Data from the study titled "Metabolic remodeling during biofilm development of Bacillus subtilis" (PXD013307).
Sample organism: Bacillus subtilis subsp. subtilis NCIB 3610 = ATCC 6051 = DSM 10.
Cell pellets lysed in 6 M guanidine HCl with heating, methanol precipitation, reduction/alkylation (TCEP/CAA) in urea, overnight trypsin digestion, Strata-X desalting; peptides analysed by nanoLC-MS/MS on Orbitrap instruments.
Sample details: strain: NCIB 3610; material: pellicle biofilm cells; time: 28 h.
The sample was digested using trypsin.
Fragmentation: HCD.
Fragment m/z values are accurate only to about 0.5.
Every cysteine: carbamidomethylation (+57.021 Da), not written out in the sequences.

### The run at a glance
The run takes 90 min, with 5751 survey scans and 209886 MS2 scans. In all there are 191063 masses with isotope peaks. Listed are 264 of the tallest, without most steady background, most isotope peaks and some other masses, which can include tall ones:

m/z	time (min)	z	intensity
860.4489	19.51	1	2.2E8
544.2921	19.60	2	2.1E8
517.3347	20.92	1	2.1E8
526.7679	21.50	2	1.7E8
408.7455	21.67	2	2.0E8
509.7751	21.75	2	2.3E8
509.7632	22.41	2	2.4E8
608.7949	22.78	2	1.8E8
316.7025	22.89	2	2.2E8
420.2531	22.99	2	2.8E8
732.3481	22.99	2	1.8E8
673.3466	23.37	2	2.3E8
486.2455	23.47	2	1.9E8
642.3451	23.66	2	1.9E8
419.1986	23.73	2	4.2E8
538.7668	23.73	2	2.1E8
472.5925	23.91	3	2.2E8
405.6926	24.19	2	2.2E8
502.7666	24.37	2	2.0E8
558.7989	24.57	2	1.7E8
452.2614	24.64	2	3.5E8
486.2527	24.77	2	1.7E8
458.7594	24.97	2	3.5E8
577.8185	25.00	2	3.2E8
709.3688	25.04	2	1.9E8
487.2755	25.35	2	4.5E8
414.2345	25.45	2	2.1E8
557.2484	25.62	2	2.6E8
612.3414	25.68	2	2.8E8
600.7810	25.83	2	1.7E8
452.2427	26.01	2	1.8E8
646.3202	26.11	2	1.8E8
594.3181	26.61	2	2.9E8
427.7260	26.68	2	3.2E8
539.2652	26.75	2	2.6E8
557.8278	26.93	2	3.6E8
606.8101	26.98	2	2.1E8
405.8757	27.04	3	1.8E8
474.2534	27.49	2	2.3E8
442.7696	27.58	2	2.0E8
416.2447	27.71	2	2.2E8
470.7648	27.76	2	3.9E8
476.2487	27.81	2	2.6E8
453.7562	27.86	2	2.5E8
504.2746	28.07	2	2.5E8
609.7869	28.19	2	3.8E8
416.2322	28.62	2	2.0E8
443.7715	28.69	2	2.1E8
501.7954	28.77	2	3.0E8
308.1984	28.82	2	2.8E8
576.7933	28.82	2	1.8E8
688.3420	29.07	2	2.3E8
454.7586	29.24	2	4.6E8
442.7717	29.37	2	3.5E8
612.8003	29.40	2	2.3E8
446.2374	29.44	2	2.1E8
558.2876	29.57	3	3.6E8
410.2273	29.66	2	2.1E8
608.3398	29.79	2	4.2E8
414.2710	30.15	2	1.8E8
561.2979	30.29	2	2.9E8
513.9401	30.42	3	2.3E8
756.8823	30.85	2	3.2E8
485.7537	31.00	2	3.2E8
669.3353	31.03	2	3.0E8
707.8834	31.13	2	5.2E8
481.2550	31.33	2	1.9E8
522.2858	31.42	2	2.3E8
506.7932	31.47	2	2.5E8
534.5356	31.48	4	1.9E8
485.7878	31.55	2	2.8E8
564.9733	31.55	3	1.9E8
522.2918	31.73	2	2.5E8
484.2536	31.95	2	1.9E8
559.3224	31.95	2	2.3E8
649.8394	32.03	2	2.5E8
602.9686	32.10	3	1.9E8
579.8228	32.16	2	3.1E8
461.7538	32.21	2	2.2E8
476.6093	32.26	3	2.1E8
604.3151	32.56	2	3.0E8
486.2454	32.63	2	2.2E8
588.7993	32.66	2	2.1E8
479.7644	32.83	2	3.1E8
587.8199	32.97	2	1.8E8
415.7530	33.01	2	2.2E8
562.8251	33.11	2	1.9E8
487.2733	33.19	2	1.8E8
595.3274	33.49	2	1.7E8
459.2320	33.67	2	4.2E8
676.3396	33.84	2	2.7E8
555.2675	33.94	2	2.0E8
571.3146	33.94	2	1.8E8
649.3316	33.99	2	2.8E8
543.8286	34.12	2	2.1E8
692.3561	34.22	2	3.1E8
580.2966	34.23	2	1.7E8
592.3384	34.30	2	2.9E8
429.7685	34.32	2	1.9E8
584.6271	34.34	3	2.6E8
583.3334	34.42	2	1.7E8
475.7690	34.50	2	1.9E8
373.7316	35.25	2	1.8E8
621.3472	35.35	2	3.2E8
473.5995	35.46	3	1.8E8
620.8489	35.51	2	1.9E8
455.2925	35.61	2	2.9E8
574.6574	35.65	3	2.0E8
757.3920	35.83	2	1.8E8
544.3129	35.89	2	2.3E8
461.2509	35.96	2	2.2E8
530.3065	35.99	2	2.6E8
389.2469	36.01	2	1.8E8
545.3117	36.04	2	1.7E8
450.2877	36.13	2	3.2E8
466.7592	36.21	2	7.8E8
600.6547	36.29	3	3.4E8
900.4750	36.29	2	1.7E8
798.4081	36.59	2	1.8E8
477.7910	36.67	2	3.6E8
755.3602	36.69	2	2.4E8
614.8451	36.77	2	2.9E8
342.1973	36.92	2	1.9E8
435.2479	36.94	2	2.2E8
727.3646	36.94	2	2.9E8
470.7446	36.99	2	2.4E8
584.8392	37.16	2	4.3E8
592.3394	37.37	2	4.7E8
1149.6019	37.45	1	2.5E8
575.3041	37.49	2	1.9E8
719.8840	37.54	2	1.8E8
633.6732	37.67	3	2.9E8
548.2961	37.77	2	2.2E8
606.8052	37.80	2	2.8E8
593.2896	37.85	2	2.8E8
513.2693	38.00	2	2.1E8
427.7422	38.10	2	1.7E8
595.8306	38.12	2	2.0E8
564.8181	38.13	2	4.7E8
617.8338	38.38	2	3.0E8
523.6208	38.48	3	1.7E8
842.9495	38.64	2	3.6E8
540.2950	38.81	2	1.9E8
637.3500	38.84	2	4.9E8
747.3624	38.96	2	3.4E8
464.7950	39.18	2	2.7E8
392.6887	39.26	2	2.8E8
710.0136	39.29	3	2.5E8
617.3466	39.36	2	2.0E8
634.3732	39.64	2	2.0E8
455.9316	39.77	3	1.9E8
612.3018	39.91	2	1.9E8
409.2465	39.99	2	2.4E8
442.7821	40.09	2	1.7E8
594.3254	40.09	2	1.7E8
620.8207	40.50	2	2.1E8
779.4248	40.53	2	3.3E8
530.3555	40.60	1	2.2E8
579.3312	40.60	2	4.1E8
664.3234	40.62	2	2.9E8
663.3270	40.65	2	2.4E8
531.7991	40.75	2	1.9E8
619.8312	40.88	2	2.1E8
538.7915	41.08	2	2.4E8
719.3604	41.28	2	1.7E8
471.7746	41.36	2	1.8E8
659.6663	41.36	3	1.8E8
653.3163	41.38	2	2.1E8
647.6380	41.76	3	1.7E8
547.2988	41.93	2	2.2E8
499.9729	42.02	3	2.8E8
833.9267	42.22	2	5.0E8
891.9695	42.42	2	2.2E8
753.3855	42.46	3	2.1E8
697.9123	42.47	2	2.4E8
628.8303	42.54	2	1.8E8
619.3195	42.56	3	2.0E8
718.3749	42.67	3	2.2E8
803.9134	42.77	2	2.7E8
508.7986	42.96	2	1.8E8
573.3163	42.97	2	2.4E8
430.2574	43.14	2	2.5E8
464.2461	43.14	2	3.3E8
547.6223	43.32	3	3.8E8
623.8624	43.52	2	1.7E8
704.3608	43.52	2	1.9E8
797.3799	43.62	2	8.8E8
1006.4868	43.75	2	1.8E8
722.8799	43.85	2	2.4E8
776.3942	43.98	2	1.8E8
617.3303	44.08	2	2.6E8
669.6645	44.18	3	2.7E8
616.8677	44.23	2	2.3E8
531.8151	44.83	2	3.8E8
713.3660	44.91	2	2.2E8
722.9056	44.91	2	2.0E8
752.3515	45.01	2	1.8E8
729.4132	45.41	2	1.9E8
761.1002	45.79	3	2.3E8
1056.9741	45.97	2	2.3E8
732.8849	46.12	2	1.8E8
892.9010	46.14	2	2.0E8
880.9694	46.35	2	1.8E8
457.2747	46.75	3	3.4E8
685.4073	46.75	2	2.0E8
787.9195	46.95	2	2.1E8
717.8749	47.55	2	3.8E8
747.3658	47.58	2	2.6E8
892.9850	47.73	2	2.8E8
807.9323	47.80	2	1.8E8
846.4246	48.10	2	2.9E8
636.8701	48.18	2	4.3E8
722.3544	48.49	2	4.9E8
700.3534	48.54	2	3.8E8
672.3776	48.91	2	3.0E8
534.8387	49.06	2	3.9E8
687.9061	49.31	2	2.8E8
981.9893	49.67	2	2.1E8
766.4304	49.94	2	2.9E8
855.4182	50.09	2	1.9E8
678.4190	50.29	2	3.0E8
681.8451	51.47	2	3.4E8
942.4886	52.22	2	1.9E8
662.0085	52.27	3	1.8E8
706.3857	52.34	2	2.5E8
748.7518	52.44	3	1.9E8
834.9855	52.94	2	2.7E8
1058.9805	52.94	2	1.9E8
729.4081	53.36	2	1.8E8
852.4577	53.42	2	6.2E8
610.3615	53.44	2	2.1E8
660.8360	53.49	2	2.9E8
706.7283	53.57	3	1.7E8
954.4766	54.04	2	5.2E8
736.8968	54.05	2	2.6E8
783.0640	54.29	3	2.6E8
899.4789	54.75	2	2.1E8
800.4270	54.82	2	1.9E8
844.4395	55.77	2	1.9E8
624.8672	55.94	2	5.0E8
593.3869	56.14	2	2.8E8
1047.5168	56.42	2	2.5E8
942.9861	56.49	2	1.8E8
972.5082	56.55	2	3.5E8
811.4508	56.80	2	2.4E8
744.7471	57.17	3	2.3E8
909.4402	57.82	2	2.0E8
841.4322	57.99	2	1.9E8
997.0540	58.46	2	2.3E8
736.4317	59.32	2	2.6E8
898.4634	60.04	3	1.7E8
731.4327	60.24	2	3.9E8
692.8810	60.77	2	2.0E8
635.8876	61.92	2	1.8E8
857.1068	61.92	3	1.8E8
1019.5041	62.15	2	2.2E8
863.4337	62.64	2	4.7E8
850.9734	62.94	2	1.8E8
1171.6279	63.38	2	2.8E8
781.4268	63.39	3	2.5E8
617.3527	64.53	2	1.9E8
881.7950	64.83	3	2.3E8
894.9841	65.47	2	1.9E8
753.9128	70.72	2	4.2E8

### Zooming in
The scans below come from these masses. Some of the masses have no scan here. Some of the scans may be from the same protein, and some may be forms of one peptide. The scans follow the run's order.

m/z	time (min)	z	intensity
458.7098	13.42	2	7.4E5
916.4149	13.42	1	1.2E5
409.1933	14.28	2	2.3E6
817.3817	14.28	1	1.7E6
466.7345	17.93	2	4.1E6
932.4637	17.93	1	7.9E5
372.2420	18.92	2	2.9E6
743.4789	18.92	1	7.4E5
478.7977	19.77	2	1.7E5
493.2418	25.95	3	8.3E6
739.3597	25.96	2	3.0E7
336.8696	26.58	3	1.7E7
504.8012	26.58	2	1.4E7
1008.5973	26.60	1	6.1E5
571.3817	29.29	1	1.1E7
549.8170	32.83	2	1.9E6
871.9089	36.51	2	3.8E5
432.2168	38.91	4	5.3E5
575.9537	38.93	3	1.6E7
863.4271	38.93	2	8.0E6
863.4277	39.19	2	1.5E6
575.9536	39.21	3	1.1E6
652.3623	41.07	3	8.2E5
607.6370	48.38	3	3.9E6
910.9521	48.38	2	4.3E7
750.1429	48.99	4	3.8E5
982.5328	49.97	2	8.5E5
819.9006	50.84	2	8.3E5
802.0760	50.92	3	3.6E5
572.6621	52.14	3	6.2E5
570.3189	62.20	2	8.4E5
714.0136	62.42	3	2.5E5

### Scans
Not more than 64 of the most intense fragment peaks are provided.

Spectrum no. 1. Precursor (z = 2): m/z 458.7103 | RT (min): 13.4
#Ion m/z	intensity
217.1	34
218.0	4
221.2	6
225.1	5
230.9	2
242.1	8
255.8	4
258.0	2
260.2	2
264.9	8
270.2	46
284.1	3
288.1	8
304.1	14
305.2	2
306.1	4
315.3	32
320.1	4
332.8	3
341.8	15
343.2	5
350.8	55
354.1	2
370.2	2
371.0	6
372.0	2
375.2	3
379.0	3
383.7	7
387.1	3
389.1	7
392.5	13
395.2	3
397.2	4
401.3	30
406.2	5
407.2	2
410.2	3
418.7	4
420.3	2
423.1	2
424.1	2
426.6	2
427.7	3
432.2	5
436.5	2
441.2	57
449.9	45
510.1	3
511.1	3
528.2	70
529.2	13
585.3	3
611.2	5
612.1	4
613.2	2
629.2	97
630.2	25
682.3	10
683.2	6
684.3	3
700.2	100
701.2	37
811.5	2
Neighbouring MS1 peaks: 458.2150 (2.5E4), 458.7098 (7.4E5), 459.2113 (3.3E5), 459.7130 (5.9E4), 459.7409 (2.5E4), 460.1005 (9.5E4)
Explained peaks: 304.1 (y2 +ER), 441.2 (y3 +H), 528.2 (y4 +S), 629.2 (y5 +T), 315.3 (y5^2), 700.2 (y6 +A), 350.8 (y6^2), 401.3 (y7^2 +T), 217.1 (b2 +DT), 288.1 (b3 +A), 389.1 (b4 +T), 613.2 (b6 +SH), 424.1 (y3-NH3), 682.3 (y6-H2O), 341.8 (y6-H2O^2), 371.0 (b4-H2O), 449.9 (precursor-H2O^2), 372.0 (b4-H2O+i), 529.2 (y4+i), 630.2 (y5+i), 701.2 (y6+i)
Interpretation: DTATSHER
Conf.: 99%
Other contenders: n/a

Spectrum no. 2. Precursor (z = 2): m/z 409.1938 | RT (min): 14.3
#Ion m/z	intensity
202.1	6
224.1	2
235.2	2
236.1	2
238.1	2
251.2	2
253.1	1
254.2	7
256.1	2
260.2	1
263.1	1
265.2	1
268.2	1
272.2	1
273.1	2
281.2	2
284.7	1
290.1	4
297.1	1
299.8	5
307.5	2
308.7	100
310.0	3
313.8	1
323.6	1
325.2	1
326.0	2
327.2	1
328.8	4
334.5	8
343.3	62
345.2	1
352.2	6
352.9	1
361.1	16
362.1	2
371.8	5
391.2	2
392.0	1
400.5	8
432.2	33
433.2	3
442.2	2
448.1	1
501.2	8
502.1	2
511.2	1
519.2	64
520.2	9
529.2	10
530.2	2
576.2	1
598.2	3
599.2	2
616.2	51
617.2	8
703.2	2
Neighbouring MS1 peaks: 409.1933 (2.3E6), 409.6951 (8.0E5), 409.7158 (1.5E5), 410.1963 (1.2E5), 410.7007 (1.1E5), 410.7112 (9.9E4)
Explained peaks: 290.1 (y2 +DR), 361.1 (y3 +A), 432.2 (y4 +A), 519.2 (y5 +S), 616.2 (y6 +P), 308.7 (y6^2), 352.2 (y7^2 +S), 202.1 (b3 +GGS), 501.2 (y5-H2O), 598.2 (y6-H2O), 343.3 (y7-H2O^2), 362.1 (y3+i), 433.2 (y4+i), 520.2 (y5+i), 617.2 (y6+i)
Interpretation: GGSPSAADR
Conf.: 99%
Other contenders: n/a

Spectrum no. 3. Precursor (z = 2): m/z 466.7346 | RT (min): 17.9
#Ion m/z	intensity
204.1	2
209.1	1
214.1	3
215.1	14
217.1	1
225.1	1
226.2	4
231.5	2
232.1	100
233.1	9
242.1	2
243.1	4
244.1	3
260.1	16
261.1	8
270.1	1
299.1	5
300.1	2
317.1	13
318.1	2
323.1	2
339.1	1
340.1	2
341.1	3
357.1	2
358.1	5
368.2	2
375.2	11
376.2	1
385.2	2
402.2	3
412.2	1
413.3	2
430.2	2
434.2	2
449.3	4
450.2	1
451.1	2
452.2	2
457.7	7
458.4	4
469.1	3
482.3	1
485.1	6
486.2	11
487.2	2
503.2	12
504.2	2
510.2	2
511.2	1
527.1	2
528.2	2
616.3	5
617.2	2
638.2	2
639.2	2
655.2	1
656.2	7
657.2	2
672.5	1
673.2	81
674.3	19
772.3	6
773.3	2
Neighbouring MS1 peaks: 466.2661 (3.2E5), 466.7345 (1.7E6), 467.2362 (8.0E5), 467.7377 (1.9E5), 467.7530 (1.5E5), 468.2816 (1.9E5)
Explained peaks: 261.1 (y2 +NK), 375.2 (y3 +N), 503.2 (y4 +Q), 616.3 (y5 +I), 673.2 (y6 +G), 260.1 (b2 +CV), 317.1 (b3 +G), 430.2 (b4 +I), 358.1 (y3-NH3), 486.2 (y4-NH3), 656.2 (y6-NH3), 299.1 (b3-H2O), 232.1 (a2), 402.2 (a4), 457.7 (precursor-H2O^2), 376.2 (y3+i), 487.2 (y4-NH3+i), 504.2 (y4+i), 617.2 (y5+i), 657.2 (y6-NH3+i), 674.3 (y6+i)
Interpretation: CVGIQNNK
Conf.: 99%
Other contenders: n/a

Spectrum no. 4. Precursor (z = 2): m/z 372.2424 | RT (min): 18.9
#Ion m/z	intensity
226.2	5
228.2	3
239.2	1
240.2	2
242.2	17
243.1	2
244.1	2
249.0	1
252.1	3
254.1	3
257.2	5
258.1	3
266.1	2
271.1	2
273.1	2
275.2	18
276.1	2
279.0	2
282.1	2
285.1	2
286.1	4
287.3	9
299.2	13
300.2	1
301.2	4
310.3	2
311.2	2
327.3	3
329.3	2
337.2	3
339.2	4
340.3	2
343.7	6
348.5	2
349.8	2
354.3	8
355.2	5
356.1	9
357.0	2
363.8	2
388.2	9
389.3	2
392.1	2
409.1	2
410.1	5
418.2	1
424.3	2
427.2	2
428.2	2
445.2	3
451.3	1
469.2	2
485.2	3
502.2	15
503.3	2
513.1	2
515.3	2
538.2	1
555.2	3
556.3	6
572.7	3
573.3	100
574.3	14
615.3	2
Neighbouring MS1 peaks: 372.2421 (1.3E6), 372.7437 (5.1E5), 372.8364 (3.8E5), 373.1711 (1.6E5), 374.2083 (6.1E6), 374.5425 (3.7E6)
Explained peaks: 275.2 (y2 +KK), 388.2 (y3 +L), 502.2 (y4 +N), 573.3 (y5 +A), 287.3 (y5^2), 242.2 (b3 +GIA), 356.1 (b4 +N), 299.2 (b6^2 +LK), 257.2 (y2-H2O), 556.3 (y5-NH3), 357.0 (b4+i), 389.3 (y3+i), 503.3 (y4+i), 574.3 (y5+i)
Interpretation: GIANLKK
Conf.: 99%
Other contenders: n/a

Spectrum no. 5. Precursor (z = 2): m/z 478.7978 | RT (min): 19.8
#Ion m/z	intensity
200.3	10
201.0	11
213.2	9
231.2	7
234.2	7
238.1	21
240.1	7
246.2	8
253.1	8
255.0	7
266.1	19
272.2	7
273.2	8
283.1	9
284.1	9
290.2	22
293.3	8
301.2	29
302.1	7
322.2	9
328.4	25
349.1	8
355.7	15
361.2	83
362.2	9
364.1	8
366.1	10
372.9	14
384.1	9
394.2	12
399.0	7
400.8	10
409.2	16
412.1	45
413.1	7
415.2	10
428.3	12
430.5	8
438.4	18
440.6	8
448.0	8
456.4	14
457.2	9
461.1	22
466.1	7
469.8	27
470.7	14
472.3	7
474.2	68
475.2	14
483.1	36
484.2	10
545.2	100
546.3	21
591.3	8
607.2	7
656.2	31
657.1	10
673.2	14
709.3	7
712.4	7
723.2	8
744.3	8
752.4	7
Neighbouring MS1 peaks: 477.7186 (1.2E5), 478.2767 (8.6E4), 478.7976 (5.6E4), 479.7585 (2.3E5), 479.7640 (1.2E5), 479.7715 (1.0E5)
Explained peaks: 290.2 (y2 +DR), 361.2 (y3 +A), 474.2 (y4 +L), 673.2 (y6 +AK), 744.3 (y7 +A), 372.9 (y7^2), 213.2 (b2 +LV), 284.1 (b3 +A), 483.1 (b5 +AK), 272.2 (y2-H2O), 273.2 (y2-NH3), 266.1 (b3-H2O), 466.1 (b5-NH3), 469.8 (precursor-H2O^2), 362.2 (y3+i), 475.2 (y4+i), 484.2 (b5+i)
Interpretation: LVAAKLADR
Conf.: 98%
Other contenders: n/a

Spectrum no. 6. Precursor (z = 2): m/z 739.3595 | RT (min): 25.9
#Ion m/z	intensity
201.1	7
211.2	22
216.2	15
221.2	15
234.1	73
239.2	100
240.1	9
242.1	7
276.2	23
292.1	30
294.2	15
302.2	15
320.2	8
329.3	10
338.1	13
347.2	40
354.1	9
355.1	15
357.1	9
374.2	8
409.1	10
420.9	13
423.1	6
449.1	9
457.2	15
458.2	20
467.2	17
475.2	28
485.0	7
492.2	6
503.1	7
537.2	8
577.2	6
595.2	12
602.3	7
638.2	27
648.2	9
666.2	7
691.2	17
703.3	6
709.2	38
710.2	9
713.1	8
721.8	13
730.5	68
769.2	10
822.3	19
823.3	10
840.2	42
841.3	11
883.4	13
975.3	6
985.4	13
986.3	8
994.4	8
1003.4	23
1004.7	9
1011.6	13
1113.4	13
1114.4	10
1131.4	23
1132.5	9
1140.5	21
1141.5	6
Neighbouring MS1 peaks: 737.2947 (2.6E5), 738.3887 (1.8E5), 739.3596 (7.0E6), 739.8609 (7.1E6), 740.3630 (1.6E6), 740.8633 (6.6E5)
Explained peaks: 234.1 (y2 +SK), 347.2 (y3 +L), 475.2 (y4 +Q), 638.2 (y5 +Y), 769.2 (y6 +M), 883.4 (y7 +N), 1140.5 (y9 +EQ), 239.2 (b2 +HT), 338.1 (b3 +V), 467.2 (b4 +E), 595.2 (b5 +Q), 709.2 (b6 +N), 355.1 (b6^2), 840.2 (b7 +M), 1003.4 (b8 +Y), 1131.4 (b9 +Q), 666.2 (b11^2 +LS), 458.2 (y4-NH3), 994.4 (y8-NH3), 320.2 (b3-H2O), 449.1 (b4-H2O), 577.2 (b5-H2O), 691.2 (b6-H2O), 822.3 (b7-H2O), 985.4 (b8-H2O), 1113.4 (b9-H2O), 211.2 (a2), 975.3 (a8), 730.5 (precursor-H2O^2), 710.2 (b6+i), 841.3 (b7+i), 1132.5 (b9+i), 1141.5 (y9+i)
Interpretation: HTVEQNMYQLSK
Conf.: 99%
Other contenders: n/a

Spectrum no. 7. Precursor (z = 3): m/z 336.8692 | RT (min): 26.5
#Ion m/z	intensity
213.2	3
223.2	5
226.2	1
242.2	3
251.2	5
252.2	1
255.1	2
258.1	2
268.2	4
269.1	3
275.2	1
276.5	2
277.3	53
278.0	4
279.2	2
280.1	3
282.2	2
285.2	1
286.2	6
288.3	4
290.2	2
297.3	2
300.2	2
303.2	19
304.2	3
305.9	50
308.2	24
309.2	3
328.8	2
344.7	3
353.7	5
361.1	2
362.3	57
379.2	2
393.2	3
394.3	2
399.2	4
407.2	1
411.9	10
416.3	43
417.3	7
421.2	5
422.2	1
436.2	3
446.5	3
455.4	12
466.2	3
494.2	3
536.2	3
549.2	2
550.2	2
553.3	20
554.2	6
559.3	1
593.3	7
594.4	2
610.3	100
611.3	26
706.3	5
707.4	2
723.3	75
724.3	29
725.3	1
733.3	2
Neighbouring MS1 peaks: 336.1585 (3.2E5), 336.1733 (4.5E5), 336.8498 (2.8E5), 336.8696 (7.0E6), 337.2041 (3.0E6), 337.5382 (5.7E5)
Explained peaks: 303.2 (y2 +QR), 416.3 (y3 +I), 553.3 (y4 +H), 277.3 (y4^2), 610.3 (y5 +G), 305.9 (y5^2), 723.3 (y6 +L), 362.3 (y6^2), 411.9 (y7^2 +V), 455.4 (y8^2 +S), 286.2 (b3 +VSV), 593.3 (b6 +LGH), 417.3 (y3+i), 554.2 (y4+i), 594.4 (b6+i), 611.3 (y5+i), 724.3 (y6+i)
Interpretation: VSVLGHIQR
Conf.: 99%
Other contenders: n/a

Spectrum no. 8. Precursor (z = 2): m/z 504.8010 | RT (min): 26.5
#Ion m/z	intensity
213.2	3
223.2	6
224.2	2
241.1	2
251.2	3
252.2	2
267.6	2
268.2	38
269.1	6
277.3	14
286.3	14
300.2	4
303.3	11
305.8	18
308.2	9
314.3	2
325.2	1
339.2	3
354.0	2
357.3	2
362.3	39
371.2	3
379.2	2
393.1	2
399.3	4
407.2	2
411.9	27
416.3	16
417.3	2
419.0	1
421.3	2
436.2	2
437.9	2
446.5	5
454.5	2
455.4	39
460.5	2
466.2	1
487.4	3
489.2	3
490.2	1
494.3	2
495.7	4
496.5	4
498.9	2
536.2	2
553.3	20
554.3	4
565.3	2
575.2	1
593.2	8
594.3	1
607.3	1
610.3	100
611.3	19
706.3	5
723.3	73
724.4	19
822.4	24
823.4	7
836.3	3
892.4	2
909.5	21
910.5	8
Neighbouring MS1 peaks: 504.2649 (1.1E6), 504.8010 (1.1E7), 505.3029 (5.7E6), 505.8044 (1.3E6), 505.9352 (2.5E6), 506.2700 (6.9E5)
The same neutral mass as scan 7, in a different charge state and at about the same time. Recurring here: that scan's y4, y4^2, y5, y5^2, y6, y6^2, y7^2 and y8^2.
Explained peaks: 303.3 (y2 +QR), 416.3 (y3 +I), 553.3 (y4 +H), 277.3 (y4^2), 610.3 (y5 +G), 305.8 (y5^2), 723.3 (y6 +L), 362.3 (y6^2), 822.4 (y7 +V), 411.9 (y7^2), 909.5 (y8 +S), 455.4 (y8^2), 286.3 (b3 +VSV), 268.2 (b3-H2O), 371.2 (a4), 565.3 (a6), 495.7 (precursor-H2O^2), 417.3 (y3+i), 554.3 (y4+i), 611.3 (y5+i), 724.4 (y6+i), 823.4 (y7+i), 910.5 (y8+i)
Interpretation: VSVLGHIQR
Conf.: 99%
Other contenders: n/a

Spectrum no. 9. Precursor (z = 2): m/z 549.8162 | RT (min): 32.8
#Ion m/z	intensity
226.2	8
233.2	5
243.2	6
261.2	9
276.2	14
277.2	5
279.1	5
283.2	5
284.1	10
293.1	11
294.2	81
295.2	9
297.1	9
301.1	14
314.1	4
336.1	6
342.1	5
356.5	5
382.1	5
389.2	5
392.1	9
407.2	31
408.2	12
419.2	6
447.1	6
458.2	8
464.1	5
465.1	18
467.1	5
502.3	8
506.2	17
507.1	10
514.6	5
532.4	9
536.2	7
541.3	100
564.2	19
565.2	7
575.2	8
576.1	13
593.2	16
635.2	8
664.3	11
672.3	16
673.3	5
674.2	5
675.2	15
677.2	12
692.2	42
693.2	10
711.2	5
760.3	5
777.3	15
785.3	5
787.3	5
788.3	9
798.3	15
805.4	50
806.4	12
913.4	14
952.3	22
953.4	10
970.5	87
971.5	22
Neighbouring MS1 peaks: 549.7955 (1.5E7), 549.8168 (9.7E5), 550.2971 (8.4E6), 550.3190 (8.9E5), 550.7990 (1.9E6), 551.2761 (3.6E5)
Explained peaks: 261.2 (y2 +NK), 389.2 (y3 +Q), 502.3 (y4 +L), 672.3 (y6 +GI), 785.3 (y7 +I), 970.5 (y9 +NA), 314.1 (b3 +QNA), 952.3 (b9), 226.2 (b2-NH3), 297.1 (b3-NH3), 467.1 (b5-NH3), 692.2 (b7-H2O), 673.3 (y6+i), 693.2 (b7-H2O+i), 953.4 (b9+i), 971.5 (y9+i)
Interpretation: QNAIGILQNK
Conf.: 90%
Other contenders: n/a

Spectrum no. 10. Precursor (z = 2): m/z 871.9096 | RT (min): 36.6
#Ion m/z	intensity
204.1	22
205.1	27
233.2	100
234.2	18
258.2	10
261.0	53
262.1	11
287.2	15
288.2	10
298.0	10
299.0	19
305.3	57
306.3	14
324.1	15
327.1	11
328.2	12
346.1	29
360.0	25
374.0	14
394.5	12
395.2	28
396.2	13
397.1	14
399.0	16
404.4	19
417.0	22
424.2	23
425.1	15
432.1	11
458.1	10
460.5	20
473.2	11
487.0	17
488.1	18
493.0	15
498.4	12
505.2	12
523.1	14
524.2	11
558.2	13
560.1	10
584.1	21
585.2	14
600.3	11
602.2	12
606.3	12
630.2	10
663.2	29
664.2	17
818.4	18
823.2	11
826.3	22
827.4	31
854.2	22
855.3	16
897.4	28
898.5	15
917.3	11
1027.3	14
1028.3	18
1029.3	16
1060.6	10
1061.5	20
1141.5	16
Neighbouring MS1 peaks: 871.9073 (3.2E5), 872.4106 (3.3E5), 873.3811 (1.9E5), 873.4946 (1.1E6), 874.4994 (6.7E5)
Explained peaks: 204.1 (y2 +GK), 305.3 (y3 +T), 606.3 (y6 +TTV), 663.2 (y7 +G), 826.3 (y8 +Y), 897.4 (y9 +A), 1060.6 (y10 +Y), 360.0 (b3 +VPY), 523.1 (b4 +Y), 917.3 (b7 +CYA), 818.4 (a6), 505.2 (y5 or b4-H2O), 898.5 (y9+i)
Interpretation: VPYYCYAYGTTVTGK
Conf.: 99%
Other contenders: n/a

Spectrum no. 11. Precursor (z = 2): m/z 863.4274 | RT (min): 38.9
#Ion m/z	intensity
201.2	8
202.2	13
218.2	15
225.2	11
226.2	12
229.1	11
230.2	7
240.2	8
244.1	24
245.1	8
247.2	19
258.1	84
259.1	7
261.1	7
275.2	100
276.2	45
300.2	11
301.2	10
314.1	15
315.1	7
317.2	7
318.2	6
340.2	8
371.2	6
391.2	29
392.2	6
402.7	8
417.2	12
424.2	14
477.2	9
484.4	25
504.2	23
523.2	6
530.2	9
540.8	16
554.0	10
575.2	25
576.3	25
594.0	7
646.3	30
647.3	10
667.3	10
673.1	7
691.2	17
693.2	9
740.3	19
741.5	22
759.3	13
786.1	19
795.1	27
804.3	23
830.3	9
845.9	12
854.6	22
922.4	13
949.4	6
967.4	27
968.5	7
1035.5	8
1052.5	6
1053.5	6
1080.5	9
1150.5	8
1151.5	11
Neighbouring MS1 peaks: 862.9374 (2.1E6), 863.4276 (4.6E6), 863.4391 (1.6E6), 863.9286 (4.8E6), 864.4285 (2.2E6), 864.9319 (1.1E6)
Explained peaks: 391.2 (y3 +DEK), 504.2 (y4 +L), 575.2 (y5 +A), 646.3 (y6 +A), 759.3 (y7 +I), 922.4 (y8 +Y), 1035.5 (y9 +I), 1150.5 (y10 +D), 795.1 (y14^2), 275.2 (b2 +HH), 477.2 (b4 +SD), 691.2 (b6 +VD), 804.3 (b7 +I), 402.7 (b7^2), 967.4 (b8 +Y), 484.4 (b8^2), 1080.5 (b9 +I), 1151.5 (b10 +A), 258.1 (y2-H2O), 371.2 (y7-H2O^2), 673.1 (b6-H2O), 949.4 (b8-H2O), 247.2 (a2), 1052.5 (a9), 854.6 (precursor-H2O^2), 392.2 (y3+i), 647.3 (y6+i), 968.5 (b8+i)
Interpretation: HHSDVDIYIAALDEK
Conf.: 99%
Other contenders: n/a

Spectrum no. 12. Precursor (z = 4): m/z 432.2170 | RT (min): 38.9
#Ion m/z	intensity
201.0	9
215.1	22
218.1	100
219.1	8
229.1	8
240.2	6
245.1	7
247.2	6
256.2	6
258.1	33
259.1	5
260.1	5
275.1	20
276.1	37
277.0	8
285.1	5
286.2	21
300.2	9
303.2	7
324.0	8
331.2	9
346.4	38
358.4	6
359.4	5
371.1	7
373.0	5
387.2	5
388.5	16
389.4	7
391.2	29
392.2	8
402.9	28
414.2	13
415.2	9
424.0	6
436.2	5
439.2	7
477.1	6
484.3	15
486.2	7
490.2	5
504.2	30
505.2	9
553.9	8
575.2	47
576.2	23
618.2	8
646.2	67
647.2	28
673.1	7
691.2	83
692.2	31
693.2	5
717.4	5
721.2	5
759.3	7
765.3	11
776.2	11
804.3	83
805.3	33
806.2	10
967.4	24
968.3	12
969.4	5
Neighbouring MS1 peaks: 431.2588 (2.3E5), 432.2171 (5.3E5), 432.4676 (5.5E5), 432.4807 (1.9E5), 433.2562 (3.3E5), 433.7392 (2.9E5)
The same neutral mass as scan 11, in a different charge state and at about the same time. Shared peaks include that scan's b7^2, b8, b8^2, y3, y4, y5, y6 and y7.
Explained peaks: 276.1 (y2 +EK), 391.2 (y3 +D), 504.2 (y4 +L), 575.2 (y5 +A), 646.2 (y6 +A), 759.3 (y7 +I), 275.1 (b2 +HH), 477.1 (b4 +SD), 691.2 (b6 +VD), 346.4 (b6^2), 804.3 (b7 +I), 402.9 (b7^2), 967.4 (b8 +Y), 484.3 (b8^2), 258.1 (y2-H2O), 486.2 (y4-H2O), 673.1 (b6-H2O), 392.2 (y3+i), 505.2 (y4+i), 647.2 (y6+i), 692.2 (b6+i), 805.3 (b7+i), 968.3 (b8+i)
Interpretation: HHSDVDIYIAALDEK
Conf.: 99%
Other contenders: n/a

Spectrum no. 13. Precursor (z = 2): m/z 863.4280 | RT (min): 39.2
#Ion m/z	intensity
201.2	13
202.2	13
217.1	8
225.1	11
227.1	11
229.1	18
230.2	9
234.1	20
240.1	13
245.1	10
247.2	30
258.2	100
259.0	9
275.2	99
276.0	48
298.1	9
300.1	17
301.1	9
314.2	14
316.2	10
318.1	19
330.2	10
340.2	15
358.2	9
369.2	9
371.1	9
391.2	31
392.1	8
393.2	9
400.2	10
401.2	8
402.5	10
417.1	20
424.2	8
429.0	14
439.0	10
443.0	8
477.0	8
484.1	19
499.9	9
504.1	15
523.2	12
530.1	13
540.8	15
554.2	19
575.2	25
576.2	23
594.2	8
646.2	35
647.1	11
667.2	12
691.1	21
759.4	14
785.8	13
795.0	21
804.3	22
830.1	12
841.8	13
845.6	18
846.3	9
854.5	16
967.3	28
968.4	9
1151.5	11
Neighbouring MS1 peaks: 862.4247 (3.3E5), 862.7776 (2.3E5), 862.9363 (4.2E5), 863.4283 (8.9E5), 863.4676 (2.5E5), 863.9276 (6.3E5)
The same precursor as scan 11 and at about the same time. The peaks in common include that scan's b8, b10, y3, y4, y5, y6, y7 and y14^2.
Explained peaks: 391.2 (y3 +DEK), 504.1 (y4 +L), 575.2 (y5 +A), 646.2 (y6 +A), 759.4 (y7 +I), 795.0 (y14^2), 275.2 (b2 +HH), 477.0 (b4 +SD), 691.1 (b6 +VD), 804.3 (b7 +I), 967.3 (b8 +Y), 1151.5 (b10 +IA), 854.5 (precursor-H2O^2), 392.1 (y3+i), 647.1 (y6+i), 968.4 (b8+i)
Interpretation: HHSDVDIYIAALDEK
Conf.: 99%
Other contenders: n/a

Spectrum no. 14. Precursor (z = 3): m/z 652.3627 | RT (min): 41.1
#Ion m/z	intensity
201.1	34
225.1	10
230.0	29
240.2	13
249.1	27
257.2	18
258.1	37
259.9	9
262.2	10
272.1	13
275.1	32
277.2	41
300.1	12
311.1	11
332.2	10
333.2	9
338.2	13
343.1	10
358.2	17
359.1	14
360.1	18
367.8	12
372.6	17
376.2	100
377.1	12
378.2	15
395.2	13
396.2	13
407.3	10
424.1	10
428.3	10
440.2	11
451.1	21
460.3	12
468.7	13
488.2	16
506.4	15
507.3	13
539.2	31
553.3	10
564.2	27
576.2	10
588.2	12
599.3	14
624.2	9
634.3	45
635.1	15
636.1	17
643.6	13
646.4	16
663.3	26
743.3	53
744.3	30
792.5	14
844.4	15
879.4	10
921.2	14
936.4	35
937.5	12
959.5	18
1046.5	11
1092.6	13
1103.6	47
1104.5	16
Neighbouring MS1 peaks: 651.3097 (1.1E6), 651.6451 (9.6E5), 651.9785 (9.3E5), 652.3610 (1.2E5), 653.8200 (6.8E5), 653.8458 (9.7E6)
Explained peaks: 360.1 (y3 +GKR), 636.1 (y5 +EF), 879.4 (y8 +SGV), 440.2 (y8^2), 936.4 (y9 +G), 468.7 (y9^2), 225.1 (b2 +HS), 338.2 (b3 +I), 451.1 (b4 +I), 564.2 (b5 +I), 663.3 (b6 +V), 332.2 (b6^2), 367.8 (b7^2 +A), 539.2 (b11^2), 343.1 (y3-NH3), 937.5 (y9+i)
Interpretation: HSIIIVAEGVGSGVEFGKR
Conf.: 99%
Other contenders: n/a

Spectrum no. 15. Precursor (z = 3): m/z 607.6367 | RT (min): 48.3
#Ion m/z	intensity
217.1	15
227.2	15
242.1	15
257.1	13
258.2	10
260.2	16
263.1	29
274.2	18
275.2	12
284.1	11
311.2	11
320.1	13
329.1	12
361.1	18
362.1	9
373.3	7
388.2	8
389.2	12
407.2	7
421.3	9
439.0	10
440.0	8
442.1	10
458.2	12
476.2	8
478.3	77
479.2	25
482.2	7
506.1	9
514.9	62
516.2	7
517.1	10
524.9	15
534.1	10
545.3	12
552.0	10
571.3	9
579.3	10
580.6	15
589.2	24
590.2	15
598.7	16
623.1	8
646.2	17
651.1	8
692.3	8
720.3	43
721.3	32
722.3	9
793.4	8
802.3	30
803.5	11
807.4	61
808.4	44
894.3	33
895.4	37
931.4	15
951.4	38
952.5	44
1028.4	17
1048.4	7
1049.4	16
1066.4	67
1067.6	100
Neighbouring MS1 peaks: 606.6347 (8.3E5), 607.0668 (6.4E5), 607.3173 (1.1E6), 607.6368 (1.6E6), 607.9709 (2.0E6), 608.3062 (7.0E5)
Explained peaks: 388.2 (y3 +LQK), 517.1 (y4 +E), 646.2 (y5 +E), 373.3 (y6^2 +V), 802.3 (y7 +G), 931.4 (y8 +E), 1028.4 (y9 +P), 514.9 (y9^2), 692.3 (y13^2), 439.0 (b3 +FMC), 552.0 (b4 +L), 651.1 (b5 +V), 793.4 (b7 +AA), 257.1 (y2-H2O), 534.1 (b4-H2O), 579.3 (b11-H2O^2), 623.1 (a5), 803.5 (y7+i)
Interpretation: FMCLVAAPEGVEELQK
Conf.: 99%
Other contenders: n/a

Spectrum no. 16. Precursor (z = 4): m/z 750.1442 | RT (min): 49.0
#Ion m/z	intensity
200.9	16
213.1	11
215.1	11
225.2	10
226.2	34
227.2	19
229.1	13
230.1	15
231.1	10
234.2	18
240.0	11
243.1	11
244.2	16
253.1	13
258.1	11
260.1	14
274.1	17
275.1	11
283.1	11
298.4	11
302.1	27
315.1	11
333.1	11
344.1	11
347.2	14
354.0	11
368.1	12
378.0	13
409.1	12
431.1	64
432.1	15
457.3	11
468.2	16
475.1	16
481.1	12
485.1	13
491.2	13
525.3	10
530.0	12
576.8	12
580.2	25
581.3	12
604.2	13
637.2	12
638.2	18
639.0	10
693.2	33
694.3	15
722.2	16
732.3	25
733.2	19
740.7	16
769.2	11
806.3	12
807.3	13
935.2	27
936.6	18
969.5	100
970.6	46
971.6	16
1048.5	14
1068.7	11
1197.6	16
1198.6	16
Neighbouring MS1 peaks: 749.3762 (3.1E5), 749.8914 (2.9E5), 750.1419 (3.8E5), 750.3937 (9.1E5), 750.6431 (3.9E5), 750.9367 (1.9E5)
Explained peaks: 475.1 (y4), 638.2 (y5 +Y), 769.2 (y6 +M), 213.1 (b2 +LV), 580.2 (b5 +DHD), 693.2 (b6 +I), 806.3 (b7 +I), 935.2 (b8 +E), 468.2 (b8^2), 1048.5 (b9 +I), 347.2 (y3 or b6^2), 694.3 (b6+i)
Interpretation: LVDHDIIEILETKHTVEQNMYQLSK via the M+1 peak
Conf.: 98%
Other contenders: n/a

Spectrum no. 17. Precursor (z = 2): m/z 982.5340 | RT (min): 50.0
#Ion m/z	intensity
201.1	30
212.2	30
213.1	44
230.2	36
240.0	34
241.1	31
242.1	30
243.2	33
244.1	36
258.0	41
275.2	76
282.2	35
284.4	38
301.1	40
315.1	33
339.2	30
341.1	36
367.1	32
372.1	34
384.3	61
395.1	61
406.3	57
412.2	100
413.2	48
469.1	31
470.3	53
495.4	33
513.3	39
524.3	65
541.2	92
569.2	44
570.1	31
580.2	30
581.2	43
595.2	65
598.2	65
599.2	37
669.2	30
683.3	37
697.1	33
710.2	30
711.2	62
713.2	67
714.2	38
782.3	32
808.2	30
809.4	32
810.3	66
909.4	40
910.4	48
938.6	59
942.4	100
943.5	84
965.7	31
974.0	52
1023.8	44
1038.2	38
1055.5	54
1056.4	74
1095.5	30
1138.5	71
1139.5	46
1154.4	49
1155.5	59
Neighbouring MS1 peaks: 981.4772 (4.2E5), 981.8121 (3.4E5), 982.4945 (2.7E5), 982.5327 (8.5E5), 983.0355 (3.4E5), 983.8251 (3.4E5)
Explained peaks: 275.2 (y3 +GAK), 406.3 (y4 +M), 569.2 (y5 +Y), 713.2 (y7 +GS), 942.4 (y10 +GGD), 1055.5 (y11 +I), 1154.4 (y12 +V), 412.2 (b4), 541.2 (b5 +E), 598.2 (b6 +G), 711.2 (b7 +L), 810.3 (b8 +V), 909.4 (b9 +V), 201.1 (y2-NH3), 580.2 (b6-H2O), 714.2 (y7+i)
Interpretation: KLGIEGLVVIGGDGSYMGAK
Conf.: 99%
Other contenders: n/a

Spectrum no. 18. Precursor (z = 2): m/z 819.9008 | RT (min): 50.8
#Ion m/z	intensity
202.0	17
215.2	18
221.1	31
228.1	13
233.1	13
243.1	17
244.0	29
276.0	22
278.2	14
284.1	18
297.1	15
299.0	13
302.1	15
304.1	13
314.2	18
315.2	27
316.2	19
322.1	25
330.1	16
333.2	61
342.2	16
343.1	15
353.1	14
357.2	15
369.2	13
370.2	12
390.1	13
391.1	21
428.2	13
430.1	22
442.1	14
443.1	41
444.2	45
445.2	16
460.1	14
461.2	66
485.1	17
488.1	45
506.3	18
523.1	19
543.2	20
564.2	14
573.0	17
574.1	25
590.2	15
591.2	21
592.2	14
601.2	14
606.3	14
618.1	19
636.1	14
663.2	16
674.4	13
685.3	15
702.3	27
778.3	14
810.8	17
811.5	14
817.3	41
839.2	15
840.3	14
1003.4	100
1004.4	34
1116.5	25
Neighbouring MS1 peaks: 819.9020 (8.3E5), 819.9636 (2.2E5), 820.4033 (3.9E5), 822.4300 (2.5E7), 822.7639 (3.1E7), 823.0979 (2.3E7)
Explained peaks: 333.2 (y2 +WK), 461.2 (y3 +Q), 574.1 (y4 +I), 702.3 (y5 +Q), 817.3 (y6 +D), 1003.4 (y7 +W), 1116.5 (y8 +I), 221.1 (b2 +YG), 322.1 (b3 +T), 523.1 (b5 +SN), 636.1 (b6 +I), 315.2 (y2-H2O), 443.1 (y3-H2O), 685.3 (y5-NH3), 304.1 (b3-H2O), 391.1 (b4-H2O), 810.8 (precursor-H2O^2), 1004.4 (y7+i)
Interpretation: YGTSNIWDQIQWK
Conf.: 99%
Other contenders: n/a

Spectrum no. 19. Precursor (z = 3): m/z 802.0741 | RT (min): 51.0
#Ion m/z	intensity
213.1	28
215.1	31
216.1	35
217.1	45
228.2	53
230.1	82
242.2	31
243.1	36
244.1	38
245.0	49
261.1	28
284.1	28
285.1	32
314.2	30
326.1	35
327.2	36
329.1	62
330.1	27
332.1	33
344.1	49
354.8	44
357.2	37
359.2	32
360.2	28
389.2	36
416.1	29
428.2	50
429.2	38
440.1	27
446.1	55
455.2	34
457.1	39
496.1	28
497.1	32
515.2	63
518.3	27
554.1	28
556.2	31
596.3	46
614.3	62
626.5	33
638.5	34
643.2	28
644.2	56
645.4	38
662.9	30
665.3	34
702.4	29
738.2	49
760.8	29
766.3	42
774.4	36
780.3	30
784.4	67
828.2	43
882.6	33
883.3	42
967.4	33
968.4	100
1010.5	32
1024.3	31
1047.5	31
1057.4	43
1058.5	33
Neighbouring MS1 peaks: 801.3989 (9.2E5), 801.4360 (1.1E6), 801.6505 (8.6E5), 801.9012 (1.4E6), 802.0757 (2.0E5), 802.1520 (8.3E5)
Explained peaks: nothing assigned
Interpretation: unknown

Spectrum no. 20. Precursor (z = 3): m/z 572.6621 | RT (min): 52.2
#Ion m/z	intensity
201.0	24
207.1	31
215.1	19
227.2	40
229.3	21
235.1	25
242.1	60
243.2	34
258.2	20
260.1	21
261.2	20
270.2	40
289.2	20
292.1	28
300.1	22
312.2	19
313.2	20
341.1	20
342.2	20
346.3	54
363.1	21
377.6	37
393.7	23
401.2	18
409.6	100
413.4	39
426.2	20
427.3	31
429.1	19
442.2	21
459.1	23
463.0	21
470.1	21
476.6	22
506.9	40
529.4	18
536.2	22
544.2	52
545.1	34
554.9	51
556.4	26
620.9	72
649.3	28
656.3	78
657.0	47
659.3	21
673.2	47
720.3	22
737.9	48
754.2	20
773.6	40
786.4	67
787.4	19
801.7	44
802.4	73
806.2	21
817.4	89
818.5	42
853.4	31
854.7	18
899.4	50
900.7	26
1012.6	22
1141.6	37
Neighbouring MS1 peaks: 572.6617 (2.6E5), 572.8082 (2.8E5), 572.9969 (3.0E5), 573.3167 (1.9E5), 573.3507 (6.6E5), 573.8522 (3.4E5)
Explained peaks: nothing assigned
Interpretation: none found

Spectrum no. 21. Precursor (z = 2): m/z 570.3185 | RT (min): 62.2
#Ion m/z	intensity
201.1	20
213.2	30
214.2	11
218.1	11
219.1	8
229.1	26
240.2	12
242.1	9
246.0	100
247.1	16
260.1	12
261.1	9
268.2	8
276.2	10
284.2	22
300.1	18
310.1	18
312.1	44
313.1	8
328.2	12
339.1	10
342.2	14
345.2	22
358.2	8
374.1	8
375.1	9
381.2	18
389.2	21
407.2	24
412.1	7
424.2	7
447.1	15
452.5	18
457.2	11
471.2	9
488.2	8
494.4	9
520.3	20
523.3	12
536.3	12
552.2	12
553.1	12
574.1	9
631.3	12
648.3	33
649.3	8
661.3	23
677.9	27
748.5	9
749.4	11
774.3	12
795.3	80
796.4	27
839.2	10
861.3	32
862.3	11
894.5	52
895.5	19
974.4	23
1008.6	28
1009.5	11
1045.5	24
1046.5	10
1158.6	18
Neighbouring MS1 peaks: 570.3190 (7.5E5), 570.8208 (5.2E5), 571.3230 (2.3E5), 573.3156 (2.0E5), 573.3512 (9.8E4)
Explained peaks: 260.1 (y2 +IK), 407.2 (y3 +F), 520.3 (y4 +L), 648.3 (y5 +Q), 795.3 (y6 +F), 894.5 (y7 +V), 1008.6 (y8 +N), 246.0 (b2 +MN), 345.2 (b3 +V), 242.1 (y2-H2O), 389.2 (y3-H2O), 631.3 (y5-NH3), 229.1 (b2-NH3), 218.1 (a2), 649.3 (y5+i), 796.4 (y6+i), 895.5 (y7+i), 1009.5 (y8+i)
Interpretation: MNVFQLFIK
Conf.: 99%
Other contenders: n/a

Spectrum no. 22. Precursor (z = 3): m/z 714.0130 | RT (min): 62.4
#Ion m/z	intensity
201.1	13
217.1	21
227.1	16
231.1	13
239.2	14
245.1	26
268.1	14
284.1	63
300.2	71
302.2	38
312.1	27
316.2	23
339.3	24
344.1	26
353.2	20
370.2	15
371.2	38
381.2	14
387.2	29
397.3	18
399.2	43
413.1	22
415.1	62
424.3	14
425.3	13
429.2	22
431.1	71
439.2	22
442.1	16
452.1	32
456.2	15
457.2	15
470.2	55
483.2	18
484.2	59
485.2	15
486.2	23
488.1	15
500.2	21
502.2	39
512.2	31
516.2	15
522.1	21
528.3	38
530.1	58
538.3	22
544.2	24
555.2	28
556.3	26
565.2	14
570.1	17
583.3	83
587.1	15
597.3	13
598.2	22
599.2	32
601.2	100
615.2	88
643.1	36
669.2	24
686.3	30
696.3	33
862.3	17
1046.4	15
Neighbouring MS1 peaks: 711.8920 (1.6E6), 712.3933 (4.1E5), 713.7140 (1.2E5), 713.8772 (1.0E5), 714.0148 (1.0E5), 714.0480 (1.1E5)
Explained peaks: nothing assigned
Interpretation: unknown

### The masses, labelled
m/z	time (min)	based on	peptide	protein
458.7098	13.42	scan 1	DTATSHER	pfkA
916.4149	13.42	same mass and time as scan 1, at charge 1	DTATSHER	pfkA
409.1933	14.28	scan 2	GGSPSAADR	pfkA
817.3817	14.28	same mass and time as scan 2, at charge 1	GGSPSAADR	pfkA
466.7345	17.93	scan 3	CVGIQNNK	pfkA
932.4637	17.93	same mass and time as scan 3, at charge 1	CVGIQNNK	pfkA
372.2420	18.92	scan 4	GIANLKK	pfkA
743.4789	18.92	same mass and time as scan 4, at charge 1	GIANLKK	pfkA
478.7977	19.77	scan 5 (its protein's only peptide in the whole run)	LVAAKLADR	spaT (rests on one peptide)
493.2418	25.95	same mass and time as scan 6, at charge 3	HTVEQNMYQLSK	pfkA
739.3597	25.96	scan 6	HTVEQNMYQLSK	pfkA
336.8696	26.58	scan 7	VSVLGHIQR	pfkA
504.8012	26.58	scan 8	VSVLGHIQR	pfkA
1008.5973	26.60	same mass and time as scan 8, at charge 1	VSVLGHIQR	pfkA
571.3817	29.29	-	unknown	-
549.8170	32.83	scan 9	QNAIGILQNK	yqgB
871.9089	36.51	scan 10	VPYYCYAYGTTVTGK	yraJ
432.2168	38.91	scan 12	HHSDVDIYIAALDEK	upp
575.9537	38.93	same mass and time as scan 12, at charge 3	HHSDVDIYIAALDEK	upp
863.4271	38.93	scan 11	HHSDVDIYIAALDEK	upp
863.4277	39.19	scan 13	HHSDVDIYIAALDEK	upp
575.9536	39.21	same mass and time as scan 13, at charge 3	HHSDVDIYIAALDEK	upp
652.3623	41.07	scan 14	HSIIIVAEGVGSGVEFGKR	pfkA
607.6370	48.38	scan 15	FMCLVAAPEGVEELQK	upp
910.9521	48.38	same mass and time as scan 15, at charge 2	FMCLVAAPEGVEELQK	upp
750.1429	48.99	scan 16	LVDHDIIEILETKHTVEQNMYQLSK via the M+1 peak	pfkA
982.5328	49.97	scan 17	KLGIEGLVVIGGDGSYMGAK	pfkA
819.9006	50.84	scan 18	YGTSNIWDQIQWK	yraJ
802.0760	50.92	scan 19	unknown	-
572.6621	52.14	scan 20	unknown	-
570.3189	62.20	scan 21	MNVFQLFIK	yqgB
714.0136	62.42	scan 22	unknown	-

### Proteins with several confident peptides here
- Scans 1, 2, 3, 4, 6, 7, 8, 14, 16 and 17: 9 peptides of ATP-dependent 6-phosphofructokinase (pfkA, O34529). These scans cover residues 85-110, 155-162, 215-233, 244-261 and 283-315 of its 319 residues.
- Scans 9 and 21: 2 peptides of Uncharacterized protein YqgB (yqgB, P54485). These scans cover residues 1-9 and 110-119 of its 255 residues.
- Scans 10 and 18: 2 peptides of Uncharacterized protein YraJ (yraJ, O07934). These scans cover residues 62-89 of its 118 residues.
- Scans 11, 12, 13 and 15: 2 peptides of Uracil phosphoribosyltransferase (upp, P39149). These scans cover residues 157-187 of its 209 residues.